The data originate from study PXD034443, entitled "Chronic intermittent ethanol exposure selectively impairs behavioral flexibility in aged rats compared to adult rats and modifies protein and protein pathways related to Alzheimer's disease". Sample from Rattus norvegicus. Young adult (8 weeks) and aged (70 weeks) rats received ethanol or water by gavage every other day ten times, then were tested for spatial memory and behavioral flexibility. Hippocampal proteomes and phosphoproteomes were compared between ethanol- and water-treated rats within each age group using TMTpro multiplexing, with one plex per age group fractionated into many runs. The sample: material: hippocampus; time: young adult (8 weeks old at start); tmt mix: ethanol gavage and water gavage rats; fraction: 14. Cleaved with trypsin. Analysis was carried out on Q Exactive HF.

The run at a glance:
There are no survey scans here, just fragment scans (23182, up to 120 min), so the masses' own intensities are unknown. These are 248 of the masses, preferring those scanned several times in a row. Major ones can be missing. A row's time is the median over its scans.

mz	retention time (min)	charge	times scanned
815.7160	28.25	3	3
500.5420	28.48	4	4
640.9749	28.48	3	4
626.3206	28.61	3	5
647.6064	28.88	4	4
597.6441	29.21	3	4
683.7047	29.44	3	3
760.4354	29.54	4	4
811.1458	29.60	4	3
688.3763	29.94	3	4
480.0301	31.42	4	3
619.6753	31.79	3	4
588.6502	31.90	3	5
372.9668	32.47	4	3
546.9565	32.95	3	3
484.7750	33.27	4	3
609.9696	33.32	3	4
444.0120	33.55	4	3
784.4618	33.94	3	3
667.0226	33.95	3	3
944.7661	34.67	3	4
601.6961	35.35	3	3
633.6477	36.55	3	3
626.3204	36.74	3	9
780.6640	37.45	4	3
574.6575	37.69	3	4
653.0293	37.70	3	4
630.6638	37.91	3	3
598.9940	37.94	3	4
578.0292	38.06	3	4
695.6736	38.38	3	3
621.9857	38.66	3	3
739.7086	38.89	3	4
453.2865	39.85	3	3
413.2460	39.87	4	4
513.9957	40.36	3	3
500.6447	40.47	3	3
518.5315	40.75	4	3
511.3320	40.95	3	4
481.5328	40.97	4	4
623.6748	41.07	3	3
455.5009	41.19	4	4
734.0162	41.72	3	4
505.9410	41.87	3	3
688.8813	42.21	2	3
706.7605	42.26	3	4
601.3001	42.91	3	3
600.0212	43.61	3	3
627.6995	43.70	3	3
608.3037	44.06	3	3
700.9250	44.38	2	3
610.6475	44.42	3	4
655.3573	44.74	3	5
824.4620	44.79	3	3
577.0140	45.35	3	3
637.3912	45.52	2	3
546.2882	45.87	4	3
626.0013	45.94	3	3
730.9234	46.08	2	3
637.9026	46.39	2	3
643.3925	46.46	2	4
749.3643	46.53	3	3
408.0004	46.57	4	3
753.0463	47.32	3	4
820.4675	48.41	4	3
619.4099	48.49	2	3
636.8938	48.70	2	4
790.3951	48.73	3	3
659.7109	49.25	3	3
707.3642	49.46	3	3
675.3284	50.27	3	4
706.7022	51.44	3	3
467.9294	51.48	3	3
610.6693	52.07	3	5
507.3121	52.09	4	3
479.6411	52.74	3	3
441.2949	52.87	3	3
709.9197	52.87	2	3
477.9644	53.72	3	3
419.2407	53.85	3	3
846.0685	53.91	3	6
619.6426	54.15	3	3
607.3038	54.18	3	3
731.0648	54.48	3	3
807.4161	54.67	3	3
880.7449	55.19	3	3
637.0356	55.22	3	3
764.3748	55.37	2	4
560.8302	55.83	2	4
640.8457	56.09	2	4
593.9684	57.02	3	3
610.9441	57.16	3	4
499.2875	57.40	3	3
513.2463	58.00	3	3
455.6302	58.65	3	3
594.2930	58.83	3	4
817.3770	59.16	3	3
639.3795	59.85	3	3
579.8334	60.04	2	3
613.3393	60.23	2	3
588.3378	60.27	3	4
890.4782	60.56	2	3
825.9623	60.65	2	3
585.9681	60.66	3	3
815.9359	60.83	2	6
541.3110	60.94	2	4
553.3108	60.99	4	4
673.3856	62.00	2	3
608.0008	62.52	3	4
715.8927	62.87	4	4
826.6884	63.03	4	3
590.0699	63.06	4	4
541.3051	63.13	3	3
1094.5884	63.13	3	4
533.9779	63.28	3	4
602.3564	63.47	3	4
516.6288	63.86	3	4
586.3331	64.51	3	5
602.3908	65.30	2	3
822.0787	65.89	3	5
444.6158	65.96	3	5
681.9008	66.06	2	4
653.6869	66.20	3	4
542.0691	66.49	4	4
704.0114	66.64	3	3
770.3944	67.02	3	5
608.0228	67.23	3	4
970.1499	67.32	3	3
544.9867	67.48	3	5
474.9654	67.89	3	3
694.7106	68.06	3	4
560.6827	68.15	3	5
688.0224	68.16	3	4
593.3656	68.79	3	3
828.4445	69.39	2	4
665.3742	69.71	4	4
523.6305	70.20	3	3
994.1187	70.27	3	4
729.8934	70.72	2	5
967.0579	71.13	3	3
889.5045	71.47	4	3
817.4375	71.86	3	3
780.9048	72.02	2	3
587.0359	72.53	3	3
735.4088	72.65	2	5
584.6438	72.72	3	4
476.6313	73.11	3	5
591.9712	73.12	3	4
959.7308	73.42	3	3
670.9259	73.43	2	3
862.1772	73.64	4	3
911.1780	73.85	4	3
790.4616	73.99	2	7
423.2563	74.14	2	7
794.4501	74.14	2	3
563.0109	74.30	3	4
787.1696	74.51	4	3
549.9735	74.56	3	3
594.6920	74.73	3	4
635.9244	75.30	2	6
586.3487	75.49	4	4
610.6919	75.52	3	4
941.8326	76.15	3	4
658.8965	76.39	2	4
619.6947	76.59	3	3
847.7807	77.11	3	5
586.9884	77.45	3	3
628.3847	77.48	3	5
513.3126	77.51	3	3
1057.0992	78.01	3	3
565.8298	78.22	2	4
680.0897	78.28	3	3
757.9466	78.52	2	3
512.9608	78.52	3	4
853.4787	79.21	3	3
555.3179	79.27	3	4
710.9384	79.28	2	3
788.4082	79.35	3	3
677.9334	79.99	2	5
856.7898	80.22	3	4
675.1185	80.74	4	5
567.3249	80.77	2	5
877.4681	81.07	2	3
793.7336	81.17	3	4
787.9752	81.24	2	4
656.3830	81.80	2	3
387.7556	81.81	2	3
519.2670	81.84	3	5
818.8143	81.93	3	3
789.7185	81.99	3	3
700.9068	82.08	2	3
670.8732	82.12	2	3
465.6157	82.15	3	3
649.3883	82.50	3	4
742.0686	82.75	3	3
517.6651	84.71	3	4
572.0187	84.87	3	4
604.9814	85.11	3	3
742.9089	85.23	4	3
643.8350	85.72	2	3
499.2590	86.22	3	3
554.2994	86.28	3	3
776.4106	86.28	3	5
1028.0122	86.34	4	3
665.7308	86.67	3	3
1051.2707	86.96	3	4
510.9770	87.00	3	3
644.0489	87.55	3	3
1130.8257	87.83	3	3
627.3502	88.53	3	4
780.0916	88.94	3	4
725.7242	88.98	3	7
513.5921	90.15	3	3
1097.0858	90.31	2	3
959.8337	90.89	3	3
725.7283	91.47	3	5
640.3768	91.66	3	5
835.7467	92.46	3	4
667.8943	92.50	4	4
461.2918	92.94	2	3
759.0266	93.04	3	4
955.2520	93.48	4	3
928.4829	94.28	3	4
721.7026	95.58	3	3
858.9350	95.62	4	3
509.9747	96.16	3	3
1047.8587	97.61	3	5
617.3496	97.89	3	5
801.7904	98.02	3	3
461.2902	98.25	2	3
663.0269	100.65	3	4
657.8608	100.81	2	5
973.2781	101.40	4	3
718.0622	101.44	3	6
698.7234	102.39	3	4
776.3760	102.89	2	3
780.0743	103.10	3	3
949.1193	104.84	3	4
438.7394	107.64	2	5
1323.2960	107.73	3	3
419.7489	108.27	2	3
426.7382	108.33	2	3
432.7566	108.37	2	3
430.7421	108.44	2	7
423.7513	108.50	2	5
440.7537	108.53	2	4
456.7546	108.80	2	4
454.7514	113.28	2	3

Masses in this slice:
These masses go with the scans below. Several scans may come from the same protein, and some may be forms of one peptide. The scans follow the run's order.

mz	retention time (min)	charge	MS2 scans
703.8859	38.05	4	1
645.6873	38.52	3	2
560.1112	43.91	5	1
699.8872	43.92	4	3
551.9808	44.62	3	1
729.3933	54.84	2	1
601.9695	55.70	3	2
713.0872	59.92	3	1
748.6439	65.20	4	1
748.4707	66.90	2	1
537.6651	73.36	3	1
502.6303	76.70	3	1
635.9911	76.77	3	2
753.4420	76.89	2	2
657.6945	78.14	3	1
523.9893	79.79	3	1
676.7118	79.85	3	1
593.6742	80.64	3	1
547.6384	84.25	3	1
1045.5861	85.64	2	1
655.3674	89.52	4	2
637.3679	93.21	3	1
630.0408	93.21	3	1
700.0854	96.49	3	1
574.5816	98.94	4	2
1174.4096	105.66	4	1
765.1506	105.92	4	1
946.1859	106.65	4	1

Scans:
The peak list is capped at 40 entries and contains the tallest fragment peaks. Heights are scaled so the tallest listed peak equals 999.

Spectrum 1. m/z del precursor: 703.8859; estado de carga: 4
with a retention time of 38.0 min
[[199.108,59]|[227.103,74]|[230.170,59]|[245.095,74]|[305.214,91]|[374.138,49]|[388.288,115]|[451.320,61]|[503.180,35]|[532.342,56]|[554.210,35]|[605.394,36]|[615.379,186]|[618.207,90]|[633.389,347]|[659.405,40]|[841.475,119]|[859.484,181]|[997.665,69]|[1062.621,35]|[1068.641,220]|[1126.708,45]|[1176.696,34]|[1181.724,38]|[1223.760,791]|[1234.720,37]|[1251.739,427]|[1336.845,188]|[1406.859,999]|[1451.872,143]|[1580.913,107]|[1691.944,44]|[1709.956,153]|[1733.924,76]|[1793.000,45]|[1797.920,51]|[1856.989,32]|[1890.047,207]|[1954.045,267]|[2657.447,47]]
Proposed sequence: EAK[+304.2071]PEPM[+15.9949]EEDLPENK[+304.2071]K[+304.2071] (good, 90%); EAK[+304.2071]PEP[+15.9949]MEEDLPENK[+304.2071]K[+304.2071] (speculative, 10%)
The site of the modification is ambiguous.
Assigned peaks under the best match: y5 1223.760; b3 633.389; y11 1954.045; y11-CH4SO 1890.047; y6 1336.845; b3-H2O 615.379; b5 859.484; y9 1709.956; y7 1451.872; b5-H2O 841.475; y8 1580.913; tag ion 305.214; internal-PM[+15.9949]EED 618.207; internal-PM[+15.9949] 245.095; internal-PE 227.103; y3 997.665; y1 451.320; internal-PE-CO 199.108; internal-EPM[+15.9949] 374.138; y4 1126.708; y10-CH4SO 1793.000; y9-H2O 1691.944; internal-K[+304.2071]PE 659.405; a3 605.394; internal-EPM[+15.9949]E 503.180; y10 1856.989

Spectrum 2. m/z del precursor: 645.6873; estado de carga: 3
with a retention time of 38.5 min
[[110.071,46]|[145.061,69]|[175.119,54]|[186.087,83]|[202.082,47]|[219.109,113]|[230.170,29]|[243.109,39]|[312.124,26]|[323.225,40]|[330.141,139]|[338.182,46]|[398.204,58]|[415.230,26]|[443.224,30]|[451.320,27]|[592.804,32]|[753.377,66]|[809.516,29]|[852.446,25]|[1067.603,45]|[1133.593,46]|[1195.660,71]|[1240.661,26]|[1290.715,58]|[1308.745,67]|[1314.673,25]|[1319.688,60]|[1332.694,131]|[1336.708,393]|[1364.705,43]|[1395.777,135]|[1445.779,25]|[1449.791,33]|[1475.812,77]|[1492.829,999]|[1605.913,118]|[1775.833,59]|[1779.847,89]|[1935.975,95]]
Proposed sequence: SGGQLPSLQEETTK[+304.2071]R (firm, 99%)
Assigned peaks: y10 1492.829; b4 330.141; y9 1395.777; y11 1605.913; internal-GQ 186.087; y10-NH3 1475.812; y7 1195.660; b2 145.061; y8 1308.745; y1 175.119; b3 202.082; y6 1067.603; internal-GGQ 243.109; b5 443.224; y4 809.516; a5 415.230

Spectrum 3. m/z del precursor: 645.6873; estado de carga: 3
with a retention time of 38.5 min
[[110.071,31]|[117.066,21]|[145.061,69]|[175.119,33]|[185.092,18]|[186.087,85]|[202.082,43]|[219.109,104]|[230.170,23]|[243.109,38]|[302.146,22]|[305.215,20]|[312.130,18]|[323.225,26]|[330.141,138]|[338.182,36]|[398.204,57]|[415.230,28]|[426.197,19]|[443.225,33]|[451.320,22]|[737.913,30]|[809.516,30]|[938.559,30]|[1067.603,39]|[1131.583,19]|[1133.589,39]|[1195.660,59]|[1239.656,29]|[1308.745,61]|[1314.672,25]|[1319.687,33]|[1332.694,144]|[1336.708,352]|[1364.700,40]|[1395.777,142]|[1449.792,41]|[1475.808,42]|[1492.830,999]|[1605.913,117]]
Same precursor as scan 2 and at about the same time. Recurring here: that scan's y1, y4, y6, y7, y8, y9, y10 and y11.
Proposed sequence: SGGQLPSLQEETTK[+304.2071]R (firm, 99%)
Assigned peaks: y10 1492.830; y9 1395.777; b4 330.141; y11 1605.913; internal-GQ 186.087; b2 145.061; y8 1308.745; y7 1195.660; b3 202.082; y10-NH3 1475.808; y6 1067.603; internal-GGQ 243.109; b5 443.225; y1 175.119; y5 938.559; y4 809.516; y10-H2O^2 737.913; a5 415.230; a4 302.146; a2 117.066; tag ion 305.215; b5-NH3 426.197; internal-PS 185.092; b4-H2O 312.130

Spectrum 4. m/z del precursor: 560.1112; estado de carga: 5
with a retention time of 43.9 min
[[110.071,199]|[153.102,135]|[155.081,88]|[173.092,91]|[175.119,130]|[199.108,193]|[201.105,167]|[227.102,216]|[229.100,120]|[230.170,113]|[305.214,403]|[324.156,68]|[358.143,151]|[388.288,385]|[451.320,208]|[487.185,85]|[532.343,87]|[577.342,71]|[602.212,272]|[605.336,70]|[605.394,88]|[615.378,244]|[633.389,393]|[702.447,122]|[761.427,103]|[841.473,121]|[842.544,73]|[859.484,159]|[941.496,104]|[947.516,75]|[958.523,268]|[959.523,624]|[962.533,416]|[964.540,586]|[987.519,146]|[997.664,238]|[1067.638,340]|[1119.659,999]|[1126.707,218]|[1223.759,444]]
Against scan 1, this peptide measures about 15.99 Da lighter. Recurring here: scan 1's b3, b5, y1, y3, y4 and y5.
Proposed sequence: EAK[+304.2071]PEPMEEDLPENK[+304.2071]K[+304.2071] (good, 90%)
Assigned peaks: y5 1223.759; tag ion 305.214; b3 633.389; internal-PMEED 602.212; b3-H2O 615.378; y3 997.664; y4 1126.707; y1 451.320; b5 859.484; internal-EPM 358.143; b5-H2O 841.473; a2 173.092; a3 605.394; internal-EPME 487.185; internal-PEP 324.156

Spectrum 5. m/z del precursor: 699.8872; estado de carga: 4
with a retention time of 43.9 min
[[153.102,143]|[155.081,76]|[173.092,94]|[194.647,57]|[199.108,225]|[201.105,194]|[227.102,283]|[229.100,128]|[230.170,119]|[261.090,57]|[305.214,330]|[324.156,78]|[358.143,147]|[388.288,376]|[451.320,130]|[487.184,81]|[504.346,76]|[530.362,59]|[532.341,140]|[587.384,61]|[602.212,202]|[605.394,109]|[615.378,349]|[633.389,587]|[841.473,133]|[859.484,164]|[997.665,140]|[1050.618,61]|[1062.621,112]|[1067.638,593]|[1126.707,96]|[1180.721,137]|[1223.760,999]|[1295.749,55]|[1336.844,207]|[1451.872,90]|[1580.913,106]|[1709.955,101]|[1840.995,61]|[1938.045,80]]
Same neutral mass as scan 4, in a different charge state and at about the same time. The peaks in common include that scan's b3, b5, y1, y3, y4 and y5.
Proposed sequence: EAK[+304.2071]PEPMEEDLPENK[+304.2071]K[+304.2071] (firm, 99%)
Assigned peaks: y5 1223.760; b3 633.389; b3-H2O 615.378; tag ion 305.214; internal-PE 227.102; internal-PE-CO 199.108; y6 1336.844; internal-PMEED 602.212; internal-PM-CO 201.105; b5 859.484; internal-EPM 358.143; y3 997.665; b5-H2O 841.473; y1 451.320; internal-PM 229.100; a3 605.394; y8 1580.913; y9 1709.955; y4 1126.707; a2 173.092; y7 1451.872; internal-EPME 487.184; y11 1938.045; internal-PEP 324.156; internal-AK[+304.2071] 504.346; y10 1840.995; internal-K[+304.2071]P 530.362; internal-ME 261.090

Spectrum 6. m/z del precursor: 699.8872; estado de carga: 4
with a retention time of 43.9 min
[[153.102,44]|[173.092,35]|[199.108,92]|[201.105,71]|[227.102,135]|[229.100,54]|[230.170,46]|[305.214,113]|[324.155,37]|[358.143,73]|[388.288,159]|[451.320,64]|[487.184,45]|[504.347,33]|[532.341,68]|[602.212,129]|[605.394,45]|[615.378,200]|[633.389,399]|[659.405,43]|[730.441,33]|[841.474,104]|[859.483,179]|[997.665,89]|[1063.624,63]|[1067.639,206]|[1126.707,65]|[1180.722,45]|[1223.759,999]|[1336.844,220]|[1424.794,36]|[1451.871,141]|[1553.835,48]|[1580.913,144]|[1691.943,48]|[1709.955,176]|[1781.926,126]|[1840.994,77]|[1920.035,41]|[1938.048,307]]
The same precursor as scan 5 and at about the same time. The peaks in common include that scan's y4, y5, y6, y7, y8, y9, y10 and y11.
Proposed sequence: EAK[+304.2071]PEPMEEDLPENK[+304.2071]K[+304.2071] (firm, 99%)
Assigned peaks: y5 1223.759; b3 633.389; y11 1938.048; y6 1336.844; b3-H2O 615.378; b5 859.483; y9 1709.955; y8 1580.913; y7 1451.871; internal-PE 227.102; internal-PMEED 602.212; tag ion 305.214; b5-H2O 841.474; internal-PE-CO 199.108; y3 997.665; y10 1840.994; internal-EPM 358.143; internal-PM-CO 201.105; y4 1126.707; y1 451.320; internal-PM 229.100; y9-H2O 1691.943; internal-EPME 487.184; a3 605.394; internal-K[+304.2071]PE 659.405; y11-H2O 1920.035; internal-PEP 324.155; a2 173.092; b4 730.441; internal-AK[+304.2071] 504.347

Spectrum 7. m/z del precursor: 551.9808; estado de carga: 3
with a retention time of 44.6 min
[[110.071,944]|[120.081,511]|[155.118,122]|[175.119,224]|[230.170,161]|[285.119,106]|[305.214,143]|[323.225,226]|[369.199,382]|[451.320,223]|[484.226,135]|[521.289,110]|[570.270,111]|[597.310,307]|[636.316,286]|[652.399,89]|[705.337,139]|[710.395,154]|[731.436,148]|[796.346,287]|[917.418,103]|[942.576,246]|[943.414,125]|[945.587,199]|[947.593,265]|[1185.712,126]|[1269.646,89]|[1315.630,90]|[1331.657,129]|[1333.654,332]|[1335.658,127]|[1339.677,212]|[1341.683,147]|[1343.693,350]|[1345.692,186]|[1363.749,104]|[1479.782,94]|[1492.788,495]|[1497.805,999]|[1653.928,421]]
Proposed sequence: [+304.2071]-K[+304.2071]FAETYMR (good, 90%)
Assigned peaks: Imm-F 120.081; parent 1653.928; y1 175.119; tag ion 305.214; b5 1185.712; y4 570.270; y7 917.418

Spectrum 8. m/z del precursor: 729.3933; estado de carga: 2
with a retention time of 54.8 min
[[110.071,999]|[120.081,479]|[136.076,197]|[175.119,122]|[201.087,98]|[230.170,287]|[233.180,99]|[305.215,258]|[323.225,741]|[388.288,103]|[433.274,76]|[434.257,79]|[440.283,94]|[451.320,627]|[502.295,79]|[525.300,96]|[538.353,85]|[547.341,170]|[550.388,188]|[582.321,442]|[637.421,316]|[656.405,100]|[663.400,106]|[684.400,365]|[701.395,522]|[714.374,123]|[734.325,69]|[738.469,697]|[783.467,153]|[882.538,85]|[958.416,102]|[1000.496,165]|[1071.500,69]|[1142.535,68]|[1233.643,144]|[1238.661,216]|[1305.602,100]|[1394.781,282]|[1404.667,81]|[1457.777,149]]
Proposed sequence: EAFSDGITSVK[+304.2071] (firm, 99%)
Assigned peaks: y4 738.469; y1 451.320; Imm-F 120.081; y3 637.421; tag ion 305.215; y2 550.388; parent 1457.777; b2 201.087

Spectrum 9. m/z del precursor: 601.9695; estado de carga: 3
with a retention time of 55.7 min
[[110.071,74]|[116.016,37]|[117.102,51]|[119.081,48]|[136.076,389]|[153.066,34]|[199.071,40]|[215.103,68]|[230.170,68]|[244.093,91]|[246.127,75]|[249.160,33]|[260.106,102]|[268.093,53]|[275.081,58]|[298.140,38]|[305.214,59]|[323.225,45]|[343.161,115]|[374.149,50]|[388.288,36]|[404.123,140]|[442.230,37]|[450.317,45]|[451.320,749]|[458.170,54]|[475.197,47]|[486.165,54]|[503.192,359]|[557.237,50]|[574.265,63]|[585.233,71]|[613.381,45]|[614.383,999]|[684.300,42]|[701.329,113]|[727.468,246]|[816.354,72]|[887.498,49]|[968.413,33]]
Proposed sequence: VC[+57.0215]NEVVDTC[+57.0215]LYK[+304.2071] (firm, 99%)
Assigned peaks: y2 614.383; y1 451.320; Imm-Y 136.076; b4 503.192; y3 727.468; internal-C[+57.0215]NE 404.123; internal-NEV 343.161; b6 701.329; b2 260.106; internal-NE 244.093; b7 816.354; b5-NH3 585.233; internal-VD 215.103; tag ion 305.214; internal-C[+57.0215]N 275.081; b4-NH3 486.165; b3 374.149; y4 887.498; a4 475.197; b6-NH3 684.300; internal-NEVV 442.230

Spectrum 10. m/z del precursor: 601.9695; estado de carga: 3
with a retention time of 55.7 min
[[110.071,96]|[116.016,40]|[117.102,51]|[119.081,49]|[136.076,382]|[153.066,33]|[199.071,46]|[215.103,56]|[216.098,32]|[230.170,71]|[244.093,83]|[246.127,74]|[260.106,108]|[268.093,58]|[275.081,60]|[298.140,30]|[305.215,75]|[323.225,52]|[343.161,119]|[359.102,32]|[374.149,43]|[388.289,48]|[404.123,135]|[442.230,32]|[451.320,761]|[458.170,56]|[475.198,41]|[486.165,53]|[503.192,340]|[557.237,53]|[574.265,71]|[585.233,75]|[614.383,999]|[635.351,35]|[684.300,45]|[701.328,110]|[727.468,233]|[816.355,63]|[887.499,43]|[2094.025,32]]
The same precursor as scan 9 and at about the same time. Shared peaks include that scan's b3, b4, b6, b7, y1, y2, y3 and y4.
Proposed sequence: VC[+57.0215]NEVVDTC[+57.0215]LYK[+304.2071] (firm, 99%)
Assigned peaks: y2 614.383; y1 451.320; Imm-Y 136.076; b4 503.192; y3 727.468; internal-C[+57.0215]NE 404.123; internal-NEV 343.161; b6 701.328; b2 260.106; internal-NE 244.093; b5-NH3 585.233; tag ion 305.215; b7 816.355; internal-C[+57.0215]N 275.081; internal-VD 215.103; b4-NH3 486.165; b6-NH3 684.300; y4 887.499; b3 374.149; a4 475.198; internal-NEVV 442.230; internal-NE-CO 216.098

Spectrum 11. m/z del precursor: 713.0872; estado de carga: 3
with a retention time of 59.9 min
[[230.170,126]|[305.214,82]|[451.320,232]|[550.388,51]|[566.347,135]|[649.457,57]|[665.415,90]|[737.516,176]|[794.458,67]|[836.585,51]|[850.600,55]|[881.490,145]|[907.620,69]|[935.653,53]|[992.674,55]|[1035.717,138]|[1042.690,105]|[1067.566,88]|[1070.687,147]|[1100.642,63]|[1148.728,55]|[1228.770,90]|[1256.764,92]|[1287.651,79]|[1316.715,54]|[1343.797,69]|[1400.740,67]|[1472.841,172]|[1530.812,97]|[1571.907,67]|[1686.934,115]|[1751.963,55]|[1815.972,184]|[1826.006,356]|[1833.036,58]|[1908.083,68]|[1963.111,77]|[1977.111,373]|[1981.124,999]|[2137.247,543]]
Proposed sequence: [+304.2071]-K[+304.2071]IGYWSEVDK[+304.2071] (firm, 99%)
Assigned peaks: parent 2137.247; y1 451.320; b1 737.516; b7 1472.841; b4 1070.687; y5 881.490; y2 566.347; b9 1686.934; a4 1042.690; b5 1256.764; y3 665.415; a5 1228.770; y6 1067.566; tag ion 305.214; y8 1287.651; b3 907.620; b6 1343.797; y9 1400.740; b8 1571.907; y4 794.458; b2 850.600

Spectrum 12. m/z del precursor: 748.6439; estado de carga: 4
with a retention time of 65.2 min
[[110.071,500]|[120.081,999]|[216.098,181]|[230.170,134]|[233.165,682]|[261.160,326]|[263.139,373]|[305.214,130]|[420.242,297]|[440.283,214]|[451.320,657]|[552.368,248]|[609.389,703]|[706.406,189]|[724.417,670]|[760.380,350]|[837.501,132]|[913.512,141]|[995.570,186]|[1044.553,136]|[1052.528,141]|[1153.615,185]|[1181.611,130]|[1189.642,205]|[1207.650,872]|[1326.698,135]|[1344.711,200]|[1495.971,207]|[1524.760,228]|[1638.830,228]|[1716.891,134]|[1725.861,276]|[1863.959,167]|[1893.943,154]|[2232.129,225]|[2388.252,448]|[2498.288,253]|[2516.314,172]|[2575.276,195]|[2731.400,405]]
Proposed sequence: [+304.2071]-LFSQQGYFLQMHPDGTIDGTK[+304.2071] (firm, 99%)
Assigned peaks: Imm-F 120.081; y9 1207.650; y3 609.389; internal-FL-CO 233.165; y4 724.417; y1 451.320; Imm-H 110.071; internal-FL 261.160; y2 552.368; y9-H2O 1189.642; y10 1344.711; y4-H2O 706.406; y7 995.570; internal-SQ 216.098; y14 1863.959; y10-H2O 1326.698; y13 1716.891; y5 837.501; tag ion 305.214

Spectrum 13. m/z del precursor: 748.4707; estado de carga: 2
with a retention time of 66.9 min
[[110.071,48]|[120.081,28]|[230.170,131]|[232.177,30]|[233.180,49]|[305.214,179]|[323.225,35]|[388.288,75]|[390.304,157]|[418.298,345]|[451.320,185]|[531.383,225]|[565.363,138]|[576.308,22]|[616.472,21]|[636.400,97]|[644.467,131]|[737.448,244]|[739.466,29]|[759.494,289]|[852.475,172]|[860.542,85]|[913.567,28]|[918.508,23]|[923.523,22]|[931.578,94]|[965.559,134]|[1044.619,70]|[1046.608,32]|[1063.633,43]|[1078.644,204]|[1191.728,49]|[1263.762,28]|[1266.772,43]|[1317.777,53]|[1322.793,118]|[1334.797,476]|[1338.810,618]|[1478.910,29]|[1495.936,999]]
Proposed sequence: [+304.2071]-ILLDTANK[+304.2071] (firm, 99%)
Assigned peaks: parent 1495.936; b1 418.298; b4 759.494; y4 737.448; b2 531.383; y7 1078.644; y1 451.320; tag ion 305.214; y5 852.475; a1 390.304; y2 565.363; y6 965.559; b3 644.467; y3 636.400; b6 931.578; b5 860.542; parent-H2O^2 739.466; b6-H2O 913.567; a3 616.472

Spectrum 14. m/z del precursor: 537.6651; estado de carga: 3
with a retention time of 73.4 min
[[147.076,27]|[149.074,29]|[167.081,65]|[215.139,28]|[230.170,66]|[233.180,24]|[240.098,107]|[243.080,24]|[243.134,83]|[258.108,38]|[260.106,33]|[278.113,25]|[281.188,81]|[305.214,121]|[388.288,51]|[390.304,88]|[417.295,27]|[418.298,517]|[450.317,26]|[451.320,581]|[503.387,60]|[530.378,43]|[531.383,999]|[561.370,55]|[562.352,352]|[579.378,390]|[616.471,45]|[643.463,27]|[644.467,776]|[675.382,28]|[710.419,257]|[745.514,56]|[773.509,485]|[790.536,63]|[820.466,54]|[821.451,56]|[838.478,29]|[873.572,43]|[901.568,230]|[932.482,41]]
Proposed sequence: [+304.2071]-LILEQMQK[+304.2071] (firm, 99%)
Assigned peaks: b2 531.383; b3 644.467; y1 451.320; b1 418.298; b4 773.509; y2 579.378; y2-NH3 562.352; y3 710.419; b5 901.568; tag ion 305.214; internal-EQ-H2O 240.098; a1 390.304; internal-LE 243.134; a2 503.387; y4-NH3 821.451; a4 745.514; y2-H2O 561.370; y4-H2O 820.466; a3 616.471; a5 873.572; internal-EQ 258.108; internal-QM 260.106; y4 838.478; internal-LE-CO 215.139

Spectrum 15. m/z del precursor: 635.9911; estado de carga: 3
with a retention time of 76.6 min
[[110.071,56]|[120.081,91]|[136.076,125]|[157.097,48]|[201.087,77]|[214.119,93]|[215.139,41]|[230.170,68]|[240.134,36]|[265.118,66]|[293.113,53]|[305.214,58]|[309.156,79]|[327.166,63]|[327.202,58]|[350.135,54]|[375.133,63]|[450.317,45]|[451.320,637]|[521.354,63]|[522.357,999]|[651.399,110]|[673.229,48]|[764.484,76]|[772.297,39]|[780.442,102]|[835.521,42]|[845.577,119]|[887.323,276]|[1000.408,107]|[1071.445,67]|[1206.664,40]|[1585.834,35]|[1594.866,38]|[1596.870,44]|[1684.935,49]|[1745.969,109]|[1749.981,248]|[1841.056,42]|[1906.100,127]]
Proposed sequence: YEGYC[+57.0215]VDLAAEIAK[+304.2071] (firm, 98%)
Assigned peaks: y2 522.357; y1 451.320; b7 887.323; Imm-Y 136.076; b8 1000.408; internal-AE 201.087; y4 764.484; b9 1071.445; a2 265.118; internal-C[+57.0215]VD 375.133; tag ion 305.214; b3 350.135; b2 293.113; b5 673.229; y5 835.521; b6 772.297

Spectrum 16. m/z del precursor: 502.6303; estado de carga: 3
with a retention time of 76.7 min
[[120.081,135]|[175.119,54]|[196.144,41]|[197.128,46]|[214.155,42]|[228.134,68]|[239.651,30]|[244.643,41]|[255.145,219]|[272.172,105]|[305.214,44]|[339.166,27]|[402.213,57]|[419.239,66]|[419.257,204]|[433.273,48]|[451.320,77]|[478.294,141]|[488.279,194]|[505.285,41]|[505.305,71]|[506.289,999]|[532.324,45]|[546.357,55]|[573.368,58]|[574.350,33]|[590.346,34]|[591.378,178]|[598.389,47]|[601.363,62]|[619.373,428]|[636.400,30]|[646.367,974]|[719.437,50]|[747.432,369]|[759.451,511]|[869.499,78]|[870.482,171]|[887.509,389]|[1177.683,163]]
Proposed sequence: [+304.2071]-NSIQIGGLFPR (firm, 99%)
Assigned peaks: b2 506.289; y6 646.367; y7 759.451; b3 619.373; y8 887.509; b4 747.432; y2-NH3 255.145; b1 419.257; b2-H2O 488.279; a3 591.378; y8-NH3 870.482; a2 478.294; Imm-F 120.081; y2 272.172; internal-IGG 228.134; y3 419.239; b3-H2O 601.363; y3-NH3 402.213; y1 175.119; a4 719.437; y4 532.324; tag ion 305.214

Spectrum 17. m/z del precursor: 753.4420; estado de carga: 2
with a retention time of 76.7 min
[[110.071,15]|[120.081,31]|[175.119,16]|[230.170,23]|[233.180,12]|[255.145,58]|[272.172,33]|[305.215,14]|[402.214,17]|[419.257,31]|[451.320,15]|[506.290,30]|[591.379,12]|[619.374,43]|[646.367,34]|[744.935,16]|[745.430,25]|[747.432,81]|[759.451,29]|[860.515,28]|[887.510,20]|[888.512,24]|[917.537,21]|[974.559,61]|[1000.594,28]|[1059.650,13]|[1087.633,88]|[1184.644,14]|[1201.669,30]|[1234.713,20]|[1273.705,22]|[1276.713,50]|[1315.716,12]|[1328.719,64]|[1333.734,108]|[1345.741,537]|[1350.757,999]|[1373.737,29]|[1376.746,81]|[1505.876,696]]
The same neutral mass as scan 16, at another charge and at about the same time. The peaks in common include that scan's b2, b3, b4, y1, y2, y6, y7 and y8.
Proposed sequence: [+304.2071]-NSIQIGGLFPR (firm, 99%)
Assigned peaks: parent 1505.876; b4 747.432; b7 974.559; y2-NH3 255.145; b3 619.374; y6 646.367; y2 272.172; b1 419.257; Imm-F 120.081; b2 506.290; y7 759.451; y9 1000.594; b5 860.515; parent-NH3^2 isotope 745.430; b6 917.537; y8 887.510; b9 1234.713; y3-NH3 402.214; y1 175.119; parent-NH3^2 744.935; tag ion 305.215; a3 591.379

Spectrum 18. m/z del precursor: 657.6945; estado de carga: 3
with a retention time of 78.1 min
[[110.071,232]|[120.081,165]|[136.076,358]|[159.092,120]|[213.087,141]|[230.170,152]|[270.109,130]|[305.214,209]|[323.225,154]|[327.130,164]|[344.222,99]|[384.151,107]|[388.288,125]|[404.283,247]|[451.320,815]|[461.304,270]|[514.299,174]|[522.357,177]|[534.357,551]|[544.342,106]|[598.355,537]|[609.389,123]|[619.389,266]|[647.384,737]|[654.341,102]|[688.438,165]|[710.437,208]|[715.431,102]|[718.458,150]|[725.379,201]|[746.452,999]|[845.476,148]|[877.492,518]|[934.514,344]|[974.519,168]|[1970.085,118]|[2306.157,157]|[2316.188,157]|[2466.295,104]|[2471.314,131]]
Proposed sequence: [+304.2071]-VGWVMGPDNIM[+15.9949]K[+304.2071] (firm, 99%)
Assigned peaks: b4 746.452; y1 451.320; b3 647.384; y2-CH4SO 534.357; y2 598.355; b5 877.492; b6 934.514; b2 461.304; a3 619.389; b1 404.283; tag ion 305.214; internal-PDN 327.130; a4 718.458; internal-PD 213.087; internal-GPD 270.109; Imm-W 159.092; internal-GPDN 384.151; y9-NH3^2 654.341

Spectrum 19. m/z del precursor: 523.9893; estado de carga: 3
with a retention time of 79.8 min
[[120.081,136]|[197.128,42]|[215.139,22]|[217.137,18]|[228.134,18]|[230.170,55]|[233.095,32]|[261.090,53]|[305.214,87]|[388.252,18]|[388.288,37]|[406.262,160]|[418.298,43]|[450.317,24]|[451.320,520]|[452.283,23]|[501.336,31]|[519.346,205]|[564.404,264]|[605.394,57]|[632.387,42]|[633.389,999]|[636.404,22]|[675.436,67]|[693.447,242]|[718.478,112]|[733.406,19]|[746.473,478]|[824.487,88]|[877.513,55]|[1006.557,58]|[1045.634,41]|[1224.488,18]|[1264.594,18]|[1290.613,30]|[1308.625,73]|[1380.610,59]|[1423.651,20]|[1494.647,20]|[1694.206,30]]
Proposed sequence: [+304.2071]-TINIMELK[+304.2071] (firm, 99%)
Assigned peaks: b3 633.389; y1 451.320; b4 746.473; y2 564.404; y3 693.447; b2 519.346; b1 406.262; a4 718.478; y4 824.487; tag ion 305.214; y3-H2O 675.436; b6 1006.557; a3 605.394; b5 877.513; internal-ME 261.090; internal-ME-CO 233.095; b2-H2O 501.336; internal-IN 228.134

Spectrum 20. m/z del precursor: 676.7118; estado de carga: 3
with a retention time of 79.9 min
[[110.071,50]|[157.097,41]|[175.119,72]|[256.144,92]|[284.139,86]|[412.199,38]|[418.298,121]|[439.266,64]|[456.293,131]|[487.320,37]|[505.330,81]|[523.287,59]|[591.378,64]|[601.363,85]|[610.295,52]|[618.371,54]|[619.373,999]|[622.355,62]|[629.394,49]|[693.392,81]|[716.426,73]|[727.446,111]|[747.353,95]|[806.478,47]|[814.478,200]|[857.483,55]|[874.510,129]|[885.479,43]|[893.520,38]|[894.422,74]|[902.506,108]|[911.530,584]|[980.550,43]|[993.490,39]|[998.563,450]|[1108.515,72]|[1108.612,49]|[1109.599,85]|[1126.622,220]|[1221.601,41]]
Proposed sequence: [+304.2071]-ISNPWQSPSGTLPALR (firm, 99%)
Assigned peaks: b3 619.373; y9 911.530; y10 998.563; y11 1126.622; y8 814.478; y4 456.293; a5 874.510; b1 418.298; y7 727.446; b5 902.506; internal-PW-CO 256.144; internal-PW 284.139; b3-H2O 601.363; y11-NH3 1109.599; b2 505.330; b4 716.426; y1 175.119; y4-NH3 439.266; a3 591.378; y11-H2O 1108.612; y10-H2O 980.550; b5-NH3 885.479; y9-H2O 893.520; internal-PWQ 412.199; b2-H2O 487.320

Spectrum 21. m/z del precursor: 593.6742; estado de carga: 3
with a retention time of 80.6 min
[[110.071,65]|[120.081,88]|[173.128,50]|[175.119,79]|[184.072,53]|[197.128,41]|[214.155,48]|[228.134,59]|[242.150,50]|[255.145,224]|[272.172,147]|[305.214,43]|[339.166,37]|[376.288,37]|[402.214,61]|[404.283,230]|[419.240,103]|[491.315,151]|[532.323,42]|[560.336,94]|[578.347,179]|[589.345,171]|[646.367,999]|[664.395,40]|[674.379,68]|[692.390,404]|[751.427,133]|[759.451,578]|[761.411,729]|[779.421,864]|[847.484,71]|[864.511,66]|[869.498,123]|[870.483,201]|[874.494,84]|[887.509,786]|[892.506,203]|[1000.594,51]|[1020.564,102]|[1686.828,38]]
Against scan 17, this peptide measures about 273.13 Da heavier. Recurring here: scan 17's y1, y2, y6, y7, y8 and y9. Shifted by that mass: scan 17's b1 to 692.390 (b4 here), b2 to 779.421 (b5 here), b3 to 892.506 (b6 here), b4 to 1020.564 (b7 here).
Proposed sequence: [+304.2071]-VSSNSIQIGGLFPR (firm, 99%)
Assigned peaks: y6 646.367; b5 779.421; y8 887.509; b5-H2O 761.411; y7 759.451; b4 692.390; b1 404.283; y2-NH3 255.145; b6 892.506; y8-NH3 870.483; b3 578.347; y5 589.345; b2 491.315; y2 272.172; a5 751.427; y3 419.240; b7 1020.564; b3-H2O 560.336; Imm-F 120.081; b6-H2O 874.494; y1 175.119; b4-H2O 674.379; a6 864.511; y3-NH3 402.214; internal-IGG 228.134; y9 1000.594; internal-IQ 242.150; internal-IQ-CO 214.155; tag ion 305.214; y4 532.323; a4 664.395; a1 376.288

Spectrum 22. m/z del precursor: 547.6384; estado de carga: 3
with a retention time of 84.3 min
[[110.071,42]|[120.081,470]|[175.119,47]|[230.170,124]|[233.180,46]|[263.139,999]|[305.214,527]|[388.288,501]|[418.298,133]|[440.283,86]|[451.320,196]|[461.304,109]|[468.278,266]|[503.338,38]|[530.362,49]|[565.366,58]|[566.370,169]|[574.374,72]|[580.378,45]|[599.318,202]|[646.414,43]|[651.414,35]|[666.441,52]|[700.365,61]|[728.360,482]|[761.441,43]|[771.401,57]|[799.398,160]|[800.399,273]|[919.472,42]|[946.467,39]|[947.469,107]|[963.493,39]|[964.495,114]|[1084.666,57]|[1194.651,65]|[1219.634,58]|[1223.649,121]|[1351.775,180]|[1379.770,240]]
Proposed sequence: [+304.2071]-YMEAFK[+304.2071]PF (firm, 99%)
Assigned peaks: y2 263.139; tag ion 305.214; b3 728.360; Imm-F 120.081; b1 468.278; b2 599.318; b4 799.398; a1 440.283; a3 700.365; a4 771.401; internal-K[+304.2071]P 530.362; internal-FK[+304.2071] 580.378; b5 946.467; internal-AFK[+304.2071] 651.414

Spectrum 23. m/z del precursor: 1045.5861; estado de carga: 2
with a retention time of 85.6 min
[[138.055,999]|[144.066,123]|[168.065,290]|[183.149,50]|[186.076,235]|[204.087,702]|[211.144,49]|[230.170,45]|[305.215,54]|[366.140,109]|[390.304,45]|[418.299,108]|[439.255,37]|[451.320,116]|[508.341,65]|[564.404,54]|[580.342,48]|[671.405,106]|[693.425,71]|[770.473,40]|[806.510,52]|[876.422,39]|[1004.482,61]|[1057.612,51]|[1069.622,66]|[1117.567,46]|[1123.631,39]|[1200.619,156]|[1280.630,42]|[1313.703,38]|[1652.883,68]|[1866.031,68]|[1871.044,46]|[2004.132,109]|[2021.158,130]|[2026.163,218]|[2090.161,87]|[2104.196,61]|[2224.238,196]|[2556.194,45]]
Proposed sequence: [+304.2071]-IWNGM[+15.9949]VGELVYGK[+304.2071] (good, 90%)
Assigned peaks: y1 451.320; b1 418.299; y3 671.405; parent 2090.161; y7 1069.622; y2 508.341; tag ion 305.215; a1 390.304; y4 770.473

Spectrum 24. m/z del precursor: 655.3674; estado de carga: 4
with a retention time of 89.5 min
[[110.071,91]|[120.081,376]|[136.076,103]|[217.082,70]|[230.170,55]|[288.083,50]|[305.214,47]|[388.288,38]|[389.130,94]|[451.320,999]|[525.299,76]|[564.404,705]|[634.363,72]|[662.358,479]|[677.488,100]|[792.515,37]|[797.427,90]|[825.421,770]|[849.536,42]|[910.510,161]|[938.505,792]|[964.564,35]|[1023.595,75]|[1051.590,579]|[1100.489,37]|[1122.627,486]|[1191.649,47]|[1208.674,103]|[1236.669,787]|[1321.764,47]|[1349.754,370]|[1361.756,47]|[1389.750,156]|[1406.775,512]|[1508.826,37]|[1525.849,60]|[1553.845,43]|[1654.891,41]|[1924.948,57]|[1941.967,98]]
Proposed sequence: [+304.2071]-GYHYIIANLGFTDGDLLK[+304.2071] (firm, 99%)
Assigned peaks: y1 451.320; b5 938.505; b8 1236.669; b4 825.421; y2 564.404; b6 1051.590; b10 1406.775; b7 1122.627; b3 662.358; Imm-F 120.081; b9 1349.754; a5 910.510; b10-NH3 1389.750; a8 1208.674; Imm-Y 136.076; y3 677.488; b15 1941.967; internal-TDGD 389.130; Imm-H 110.071; a4 797.427; b2 525.299; a6 1023.595; a3 634.363; internal-TD 217.082; a11 1525.849; b15-NH3 1924.948; internal-DGD 288.083; a9 1321.764; tag ion 305.214; b11 1553.845; y5 849.536; b12 1654.891; y4 792.515; y6 964.564

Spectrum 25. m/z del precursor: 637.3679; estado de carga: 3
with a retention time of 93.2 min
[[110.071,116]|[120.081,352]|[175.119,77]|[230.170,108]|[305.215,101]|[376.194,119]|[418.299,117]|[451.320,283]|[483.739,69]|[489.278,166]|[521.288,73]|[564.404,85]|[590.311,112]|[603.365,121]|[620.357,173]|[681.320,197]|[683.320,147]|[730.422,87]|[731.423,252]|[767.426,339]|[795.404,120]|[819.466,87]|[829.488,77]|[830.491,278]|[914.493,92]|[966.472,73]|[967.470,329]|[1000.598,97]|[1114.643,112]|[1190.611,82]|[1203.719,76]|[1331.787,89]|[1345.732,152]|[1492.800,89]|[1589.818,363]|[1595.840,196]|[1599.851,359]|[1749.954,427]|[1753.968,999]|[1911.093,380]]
Proposed sequence: no confident match

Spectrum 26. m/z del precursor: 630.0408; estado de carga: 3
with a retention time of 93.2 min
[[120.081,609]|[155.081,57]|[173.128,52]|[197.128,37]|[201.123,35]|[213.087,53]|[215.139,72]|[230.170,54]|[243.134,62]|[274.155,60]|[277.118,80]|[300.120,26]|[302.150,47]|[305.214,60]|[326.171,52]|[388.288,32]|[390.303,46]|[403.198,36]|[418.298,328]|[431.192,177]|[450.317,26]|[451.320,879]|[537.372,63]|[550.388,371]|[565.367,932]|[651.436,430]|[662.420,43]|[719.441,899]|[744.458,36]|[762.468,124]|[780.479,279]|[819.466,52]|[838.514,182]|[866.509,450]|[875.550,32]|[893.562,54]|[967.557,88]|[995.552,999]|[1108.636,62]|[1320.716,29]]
Proposed sequence: [+304.2071]-LFPGFEIETVK[+304.2071] (firm, 99%)
Assigned peaks: b6 995.552; b2 565.367; b4 719.441; y1 451.320; Imm-F 120.081; b5 866.509; y3 651.436; y2 550.388; b1 418.298; y4 780.479; a5 838.514; internal-PGFE 431.192; y4-H2O 762.468; a6 967.557; internal-FE 277.118; internal-EI-CO 215.139; a2 537.372; b7 1108.636; internal-EI 243.134; tag ion 305.214; internal-PG 155.081; y5 893.562; internal-TV-CO 173.128; internal-FPG 302.150; a1 390.303; b3 662.420; internal-TV 201.123; y5-H2O 875.550; b9-H2O 1320.716

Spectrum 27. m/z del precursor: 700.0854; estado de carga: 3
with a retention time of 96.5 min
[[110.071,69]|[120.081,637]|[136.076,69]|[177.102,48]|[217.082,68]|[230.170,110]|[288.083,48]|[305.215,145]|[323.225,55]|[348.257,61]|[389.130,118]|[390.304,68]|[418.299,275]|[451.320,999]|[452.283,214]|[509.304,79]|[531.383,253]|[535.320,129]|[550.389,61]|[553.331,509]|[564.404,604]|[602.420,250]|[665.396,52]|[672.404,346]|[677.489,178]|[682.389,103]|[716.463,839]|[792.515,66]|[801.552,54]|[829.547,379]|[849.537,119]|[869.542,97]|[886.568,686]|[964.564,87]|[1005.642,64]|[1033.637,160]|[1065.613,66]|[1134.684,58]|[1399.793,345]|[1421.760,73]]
Relative to scan 24, the neutral mass is about 520.21 Da lighter. The peaks in common include that scan's y1, y2, y3, y4, y5 and y6. Shifted by that mass: scan 24's b5 to 418.299 (b1 here), b6 to 531.383 (b2 here), b7 to 602.420 (b3 here), b8 to 716.463 (b4 here), b9 to 829.547 (b5 here).
Proposed sequence: [+304.2071]-IIANLGFTDGDLLK[+304.2071] (firm, 99%)
Assigned peaks: y1 451.320; b4 716.463; b6 886.568; Imm-F 120.081; y2 564.404; b5 829.547; b1 418.299; b2 531.383; b3 602.420; y3 677.489; b7 1033.637; tag ion 305.215; y5 849.537; internal-TDGD 389.130; b6-NH3 869.542; y6 964.564; b11 1421.760; a1 390.304; internal-TD 217.082; y4 792.515; y7 1065.613; a7 1005.642; b8 1134.684; a5 801.552; internal-DGD 288.083

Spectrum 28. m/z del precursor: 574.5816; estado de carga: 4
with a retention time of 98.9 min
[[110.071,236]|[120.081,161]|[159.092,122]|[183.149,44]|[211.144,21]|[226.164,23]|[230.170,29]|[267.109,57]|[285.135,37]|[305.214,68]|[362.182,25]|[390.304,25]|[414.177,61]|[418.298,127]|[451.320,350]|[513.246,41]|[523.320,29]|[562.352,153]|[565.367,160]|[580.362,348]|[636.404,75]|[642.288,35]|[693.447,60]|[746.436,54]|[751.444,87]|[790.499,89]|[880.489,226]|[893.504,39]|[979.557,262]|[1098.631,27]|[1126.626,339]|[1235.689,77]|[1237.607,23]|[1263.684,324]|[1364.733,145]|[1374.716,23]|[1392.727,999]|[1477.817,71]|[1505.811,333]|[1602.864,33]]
Proposed sequence: [+304.2071]-IFWEVFHELPLEK[+304.2071] (firm, 99%)
Assigned peaks: b8 1392.727; y1 451.320; y2 580.362; b6 1126.626; b9 1505.811; b7 1263.684; b5 979.557; Imm-H 110.071; b4 880.489; Imm-F 120.081; b2 565.367; y2-H2O 562.352; a8 1364.733; b1 418.298; Imm-W 159.092; y4 790.499; b3 751.444; a7 1235.689; a9 1477.817; tag ion 305.214; internal-FHE 414.177; y3 693.447; internal-HE 267.109; internal-LP-CO 183.149; internal-EVFH 513.246; internal-FH 285.135; b10 1602.864; a6 1098.631; a1 390.304; b8-H2O 1374.716; y1^2 226.164; internal-LP 211.144

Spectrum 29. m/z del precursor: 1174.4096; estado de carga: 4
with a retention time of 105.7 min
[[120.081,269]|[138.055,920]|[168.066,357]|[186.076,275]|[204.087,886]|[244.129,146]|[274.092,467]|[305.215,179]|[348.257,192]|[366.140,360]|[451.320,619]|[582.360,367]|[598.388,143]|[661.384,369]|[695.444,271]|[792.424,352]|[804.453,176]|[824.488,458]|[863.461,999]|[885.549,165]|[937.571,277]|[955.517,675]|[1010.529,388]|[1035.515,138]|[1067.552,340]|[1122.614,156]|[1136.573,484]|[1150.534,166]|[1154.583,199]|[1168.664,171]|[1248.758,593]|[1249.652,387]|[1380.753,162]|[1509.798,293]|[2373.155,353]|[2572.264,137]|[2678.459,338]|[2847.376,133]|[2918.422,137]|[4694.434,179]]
Proposed sequence: [+304.2071]-DAAVMAFGSILEGPEPNQLK[+304.2071]PLVIQAM[+15.9949]PTLIELMK[+304.2071] selected as M+1 (tentative, 55%); [+304.2071]-DAAVMAFGSILEGPEPN[+0.9840]QLK[+304.2071]PLVIQAM[+15.9949]PTLIELMK[+304.2071] (speculative, 15%); [+304.2071]-DAAVMAFGSILEGP[+15.9949]EPNQLK[+304.2071]PLVIQAMPTLIELMK[+304.2071] selected as M+1 (speculative, 5%); [+304.2071]-DAAVMAFGSILEGPEP[+15.9949]NQLK[+304.2071]PLVIQAMPTLIELMK[+304.2071] selected as M+1 (speculative, 5%)
Assigned peaks under the best match: b6 863.461; y1 451.320; y8 1248.758; b9-H2O 1136.573; y4 824.488; b7 1010.529; b10-H2O 1249.652; b4 661.384; y2 582.360; b5 792.424; b8 1067.552; b12 1509.798; y5 937.571; y3 695.444; Imm-F 120.081; b9 1154.583; tag ion 305.215; internal-PNQLK[+304.2071] 885.549; b11 1380.753

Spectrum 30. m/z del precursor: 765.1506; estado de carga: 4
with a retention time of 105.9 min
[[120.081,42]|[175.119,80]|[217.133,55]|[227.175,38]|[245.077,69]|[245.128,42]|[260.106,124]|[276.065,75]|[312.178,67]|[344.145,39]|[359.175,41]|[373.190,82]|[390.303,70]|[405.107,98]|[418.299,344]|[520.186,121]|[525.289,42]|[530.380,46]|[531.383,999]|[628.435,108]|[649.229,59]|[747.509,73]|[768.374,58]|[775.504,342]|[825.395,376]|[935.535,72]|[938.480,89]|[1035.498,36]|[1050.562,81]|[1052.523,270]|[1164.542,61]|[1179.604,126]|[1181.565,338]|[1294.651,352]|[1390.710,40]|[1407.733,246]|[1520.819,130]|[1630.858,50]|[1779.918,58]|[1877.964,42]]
Proposed sequence: [+304.2071]-ILPFC[+57.0215]DEVMQLLLENLGNENVHR (firm, 99%)
Assigned peaks: b2 531.383; y7 825.395; y11 1294.651; b1 418.299; b4 775.504; y10 1181.565; y9 1052.523; y12 1407.733; y13 1520.819; b7 1179.604; internal-MQ 260.106; internal-PFC[+57.0215]D 520.186; b3 628.435; internal-C[+57.0215]DE 405.107; y8 938.480; internal-MQL 373.190; b6 1050.562; y1 175.119; internal-C[+57.0215]D 276.065; a4 747.509; b5 935.535; a1 390.303; internal-DE 245.077; y2 312.178; y10-NH3 1164.542; internal-PFC[+57.0215]DE 649.229; y15 1779.918; y6 768.374; internal-PF-CO 217.133; y14-H2O 1630.858; internal-PF 245.128; y4 525.289; Imm-F 120.081; internal-VMQ 359.175; y12-NH3 1390.710; internal-DEV 344.145; internal-LL 227.175; y9-NH3 1035.498

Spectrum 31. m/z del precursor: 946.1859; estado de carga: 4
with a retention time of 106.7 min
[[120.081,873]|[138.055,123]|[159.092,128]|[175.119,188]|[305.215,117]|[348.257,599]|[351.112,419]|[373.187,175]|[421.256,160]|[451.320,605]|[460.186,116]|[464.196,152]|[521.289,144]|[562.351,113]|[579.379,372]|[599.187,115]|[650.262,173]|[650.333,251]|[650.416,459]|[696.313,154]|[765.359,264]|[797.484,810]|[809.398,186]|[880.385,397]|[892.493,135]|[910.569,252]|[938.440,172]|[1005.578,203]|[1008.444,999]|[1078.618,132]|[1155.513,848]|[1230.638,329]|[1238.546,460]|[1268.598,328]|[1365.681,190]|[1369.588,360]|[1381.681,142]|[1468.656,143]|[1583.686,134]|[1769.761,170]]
Proposed sequence: [+304.2071]-SEEDDQFIILAC[+57.0215]DGIWDVMGNEELC[+57.0215]DFVR selected as M+2 (firm, 99%)
Assigned peaks: b6 1008.444; Imm-F 120.081; b7 1155.513; y10 1238.546; b5 880.385; y11 1369.588; b8 1268.598; b4 765.359; b3 650.333; y1 175.119; y6 809.398; y7 938.440; y14 1769.761; y3 421.256; y5 696.313; b2 521.289; y12 1468.656; b9 1381.681; y13 1583.686; Imm-W 159.092; tag ion 305.215; internal-LAC[+57.0215]D 460.186

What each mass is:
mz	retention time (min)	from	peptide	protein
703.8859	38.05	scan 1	EAK[+304.2071]PEPM[+15.9949]EEDLPENK[+304.2071]K[+304.2071] (site uncertain)	Stip1
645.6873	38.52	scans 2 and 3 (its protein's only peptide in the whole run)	SGGQLPSLQEETTK[+304.2071]R	Fam171a1 (rests on one peptide)
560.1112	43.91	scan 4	EAK[+304.2071]PEPMEEDLPENK[+304.2071]K[+304.2071]	Stip1
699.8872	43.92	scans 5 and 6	EAK[+304.2071]PEPMEEDLPENK[+304.2071]K[+304.2071]	Stip1
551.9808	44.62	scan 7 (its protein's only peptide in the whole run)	[+304.2071]-K[+304.2071]FAETYMR	Slitrk5 (rests on one peptide)
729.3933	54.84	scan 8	EAFSDGITSVK[+304.2071]	Asns
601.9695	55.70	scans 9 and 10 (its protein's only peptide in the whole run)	VC[+57.0215]NEVVDTC[+57.0215]LYK[+304.2071]	Ppm1a (rests on one peptide)
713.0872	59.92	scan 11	[+304.2071]-K[+304.2071]IGYWSEVDK[+304.2071]	Gria2
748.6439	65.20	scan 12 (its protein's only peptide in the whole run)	[+304.2071]-LFSQQGYFLQMHPDGTIDGTK[+304.2071]	Fgf12 (rests on one peptide)
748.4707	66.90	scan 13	[+304.2071]-ILLDTANK[+304.2071]	Asns
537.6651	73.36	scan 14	[+304.2071]-LILEQMQK[+304.2071]	Stip1
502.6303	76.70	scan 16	[+304.2071]-NSIQIGGLFPR	Gria2
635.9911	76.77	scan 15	YEGYC[+57.0215]VDLAAEIAK[+304.2071]	Gria2
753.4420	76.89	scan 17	[+304.2071]-NSIQIGGLFPR	Gria2
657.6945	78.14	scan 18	[+304.2071]-VGWVMGPDNIM[+15.9949]K[+304.2071]	Kyat1
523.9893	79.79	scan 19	[+304.2071]-TINIMELK[+304.2071]	Gria2
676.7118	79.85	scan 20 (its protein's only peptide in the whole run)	[+304.2071]-ISNPWQSPSGTLPALR	Metaxin (A6J6C9) (rests on one peptide)
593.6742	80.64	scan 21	[+304.2071]-VSSNSIQIGGLFPR	Gria2
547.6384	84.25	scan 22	[+304.2071]-YMEAFK[+304.2071]PF	Kpnb1
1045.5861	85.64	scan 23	[+304.2071]-IWNGM[+15.9949]VGELVYGK[+304.2071]	Gria2 (or a close relative)
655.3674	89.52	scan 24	[+304.2071]-GYHYIIANLGFTDGDLLK[+304.2071]	Gria2
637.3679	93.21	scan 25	no label	-
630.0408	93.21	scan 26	[+304.2071]-LFPGFEIETVK[+304.2071]	Asns
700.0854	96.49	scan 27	[+304.2071]-IIANLGFTDGDLLK[+304.2071]	Gria2
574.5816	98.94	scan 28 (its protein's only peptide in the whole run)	[+304.2071]-IFWEVFHELPLEK[+304.2071]	Herc4 (rests on one peptide)
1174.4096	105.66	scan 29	[+304.2071]-DAAVMAFGSILEGPEPNQLK[+304.2071]PLVIQAM[+15.9949]PTLIELMK[+304.2071] selected as M+1 (uncertain)	Kpnb1, if the peptide is right
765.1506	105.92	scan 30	[+304.2071]-ILPFC[+57.0215]DEVMQLLLENLGNENVHR	Kpnb1
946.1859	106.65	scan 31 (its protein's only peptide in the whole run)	[+304.2071]-SEEDDQFIILAC[+57.0215]DGIWDVMGNEELC[+57.0215]DFVR selected as M+2	Ppm1a (rests on one peptide)

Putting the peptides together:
- Scans 1, 4, 5, 6 and 14: 2 peptides of Stress-induced-phosphoprotein 1 (Stip1, O35814). These scans cover residues 208-223 and 506-513 of its 543 residues.
- Scans 8, 13 and 26: 3 peptides of Asparagine synthetase [glutamine-hydrolyzing] (Asns, P49088). These scans cover residues 124-131, 222-232 and 468-478 of its 561 residues.
- Scans 9, 10 and 31: 2 peptides of Protein phosphatase 1A (Ppm1a, P20650). These scans cover residues 227-255 and 267-278 of its 382 residues.
- Scans 11, 15, 16, 17, 19, 21, 23, 24 and 27: 8 peptides of Glutamate receptor 2 (Gria2, P19491). These scans cover residues 22-35, 232-249, 372-379, 385-394, 442-455 and 480-492 of its 883 residues. 1 of the peptides could also come from a close relative.
- Scans 22 and 30: 2 peptides of Importin subunit beta-1 (Kpnb1, P52296). These scans cover residues 645-652 and 684-706 of its 875 residues. Scan 29 may belong here too.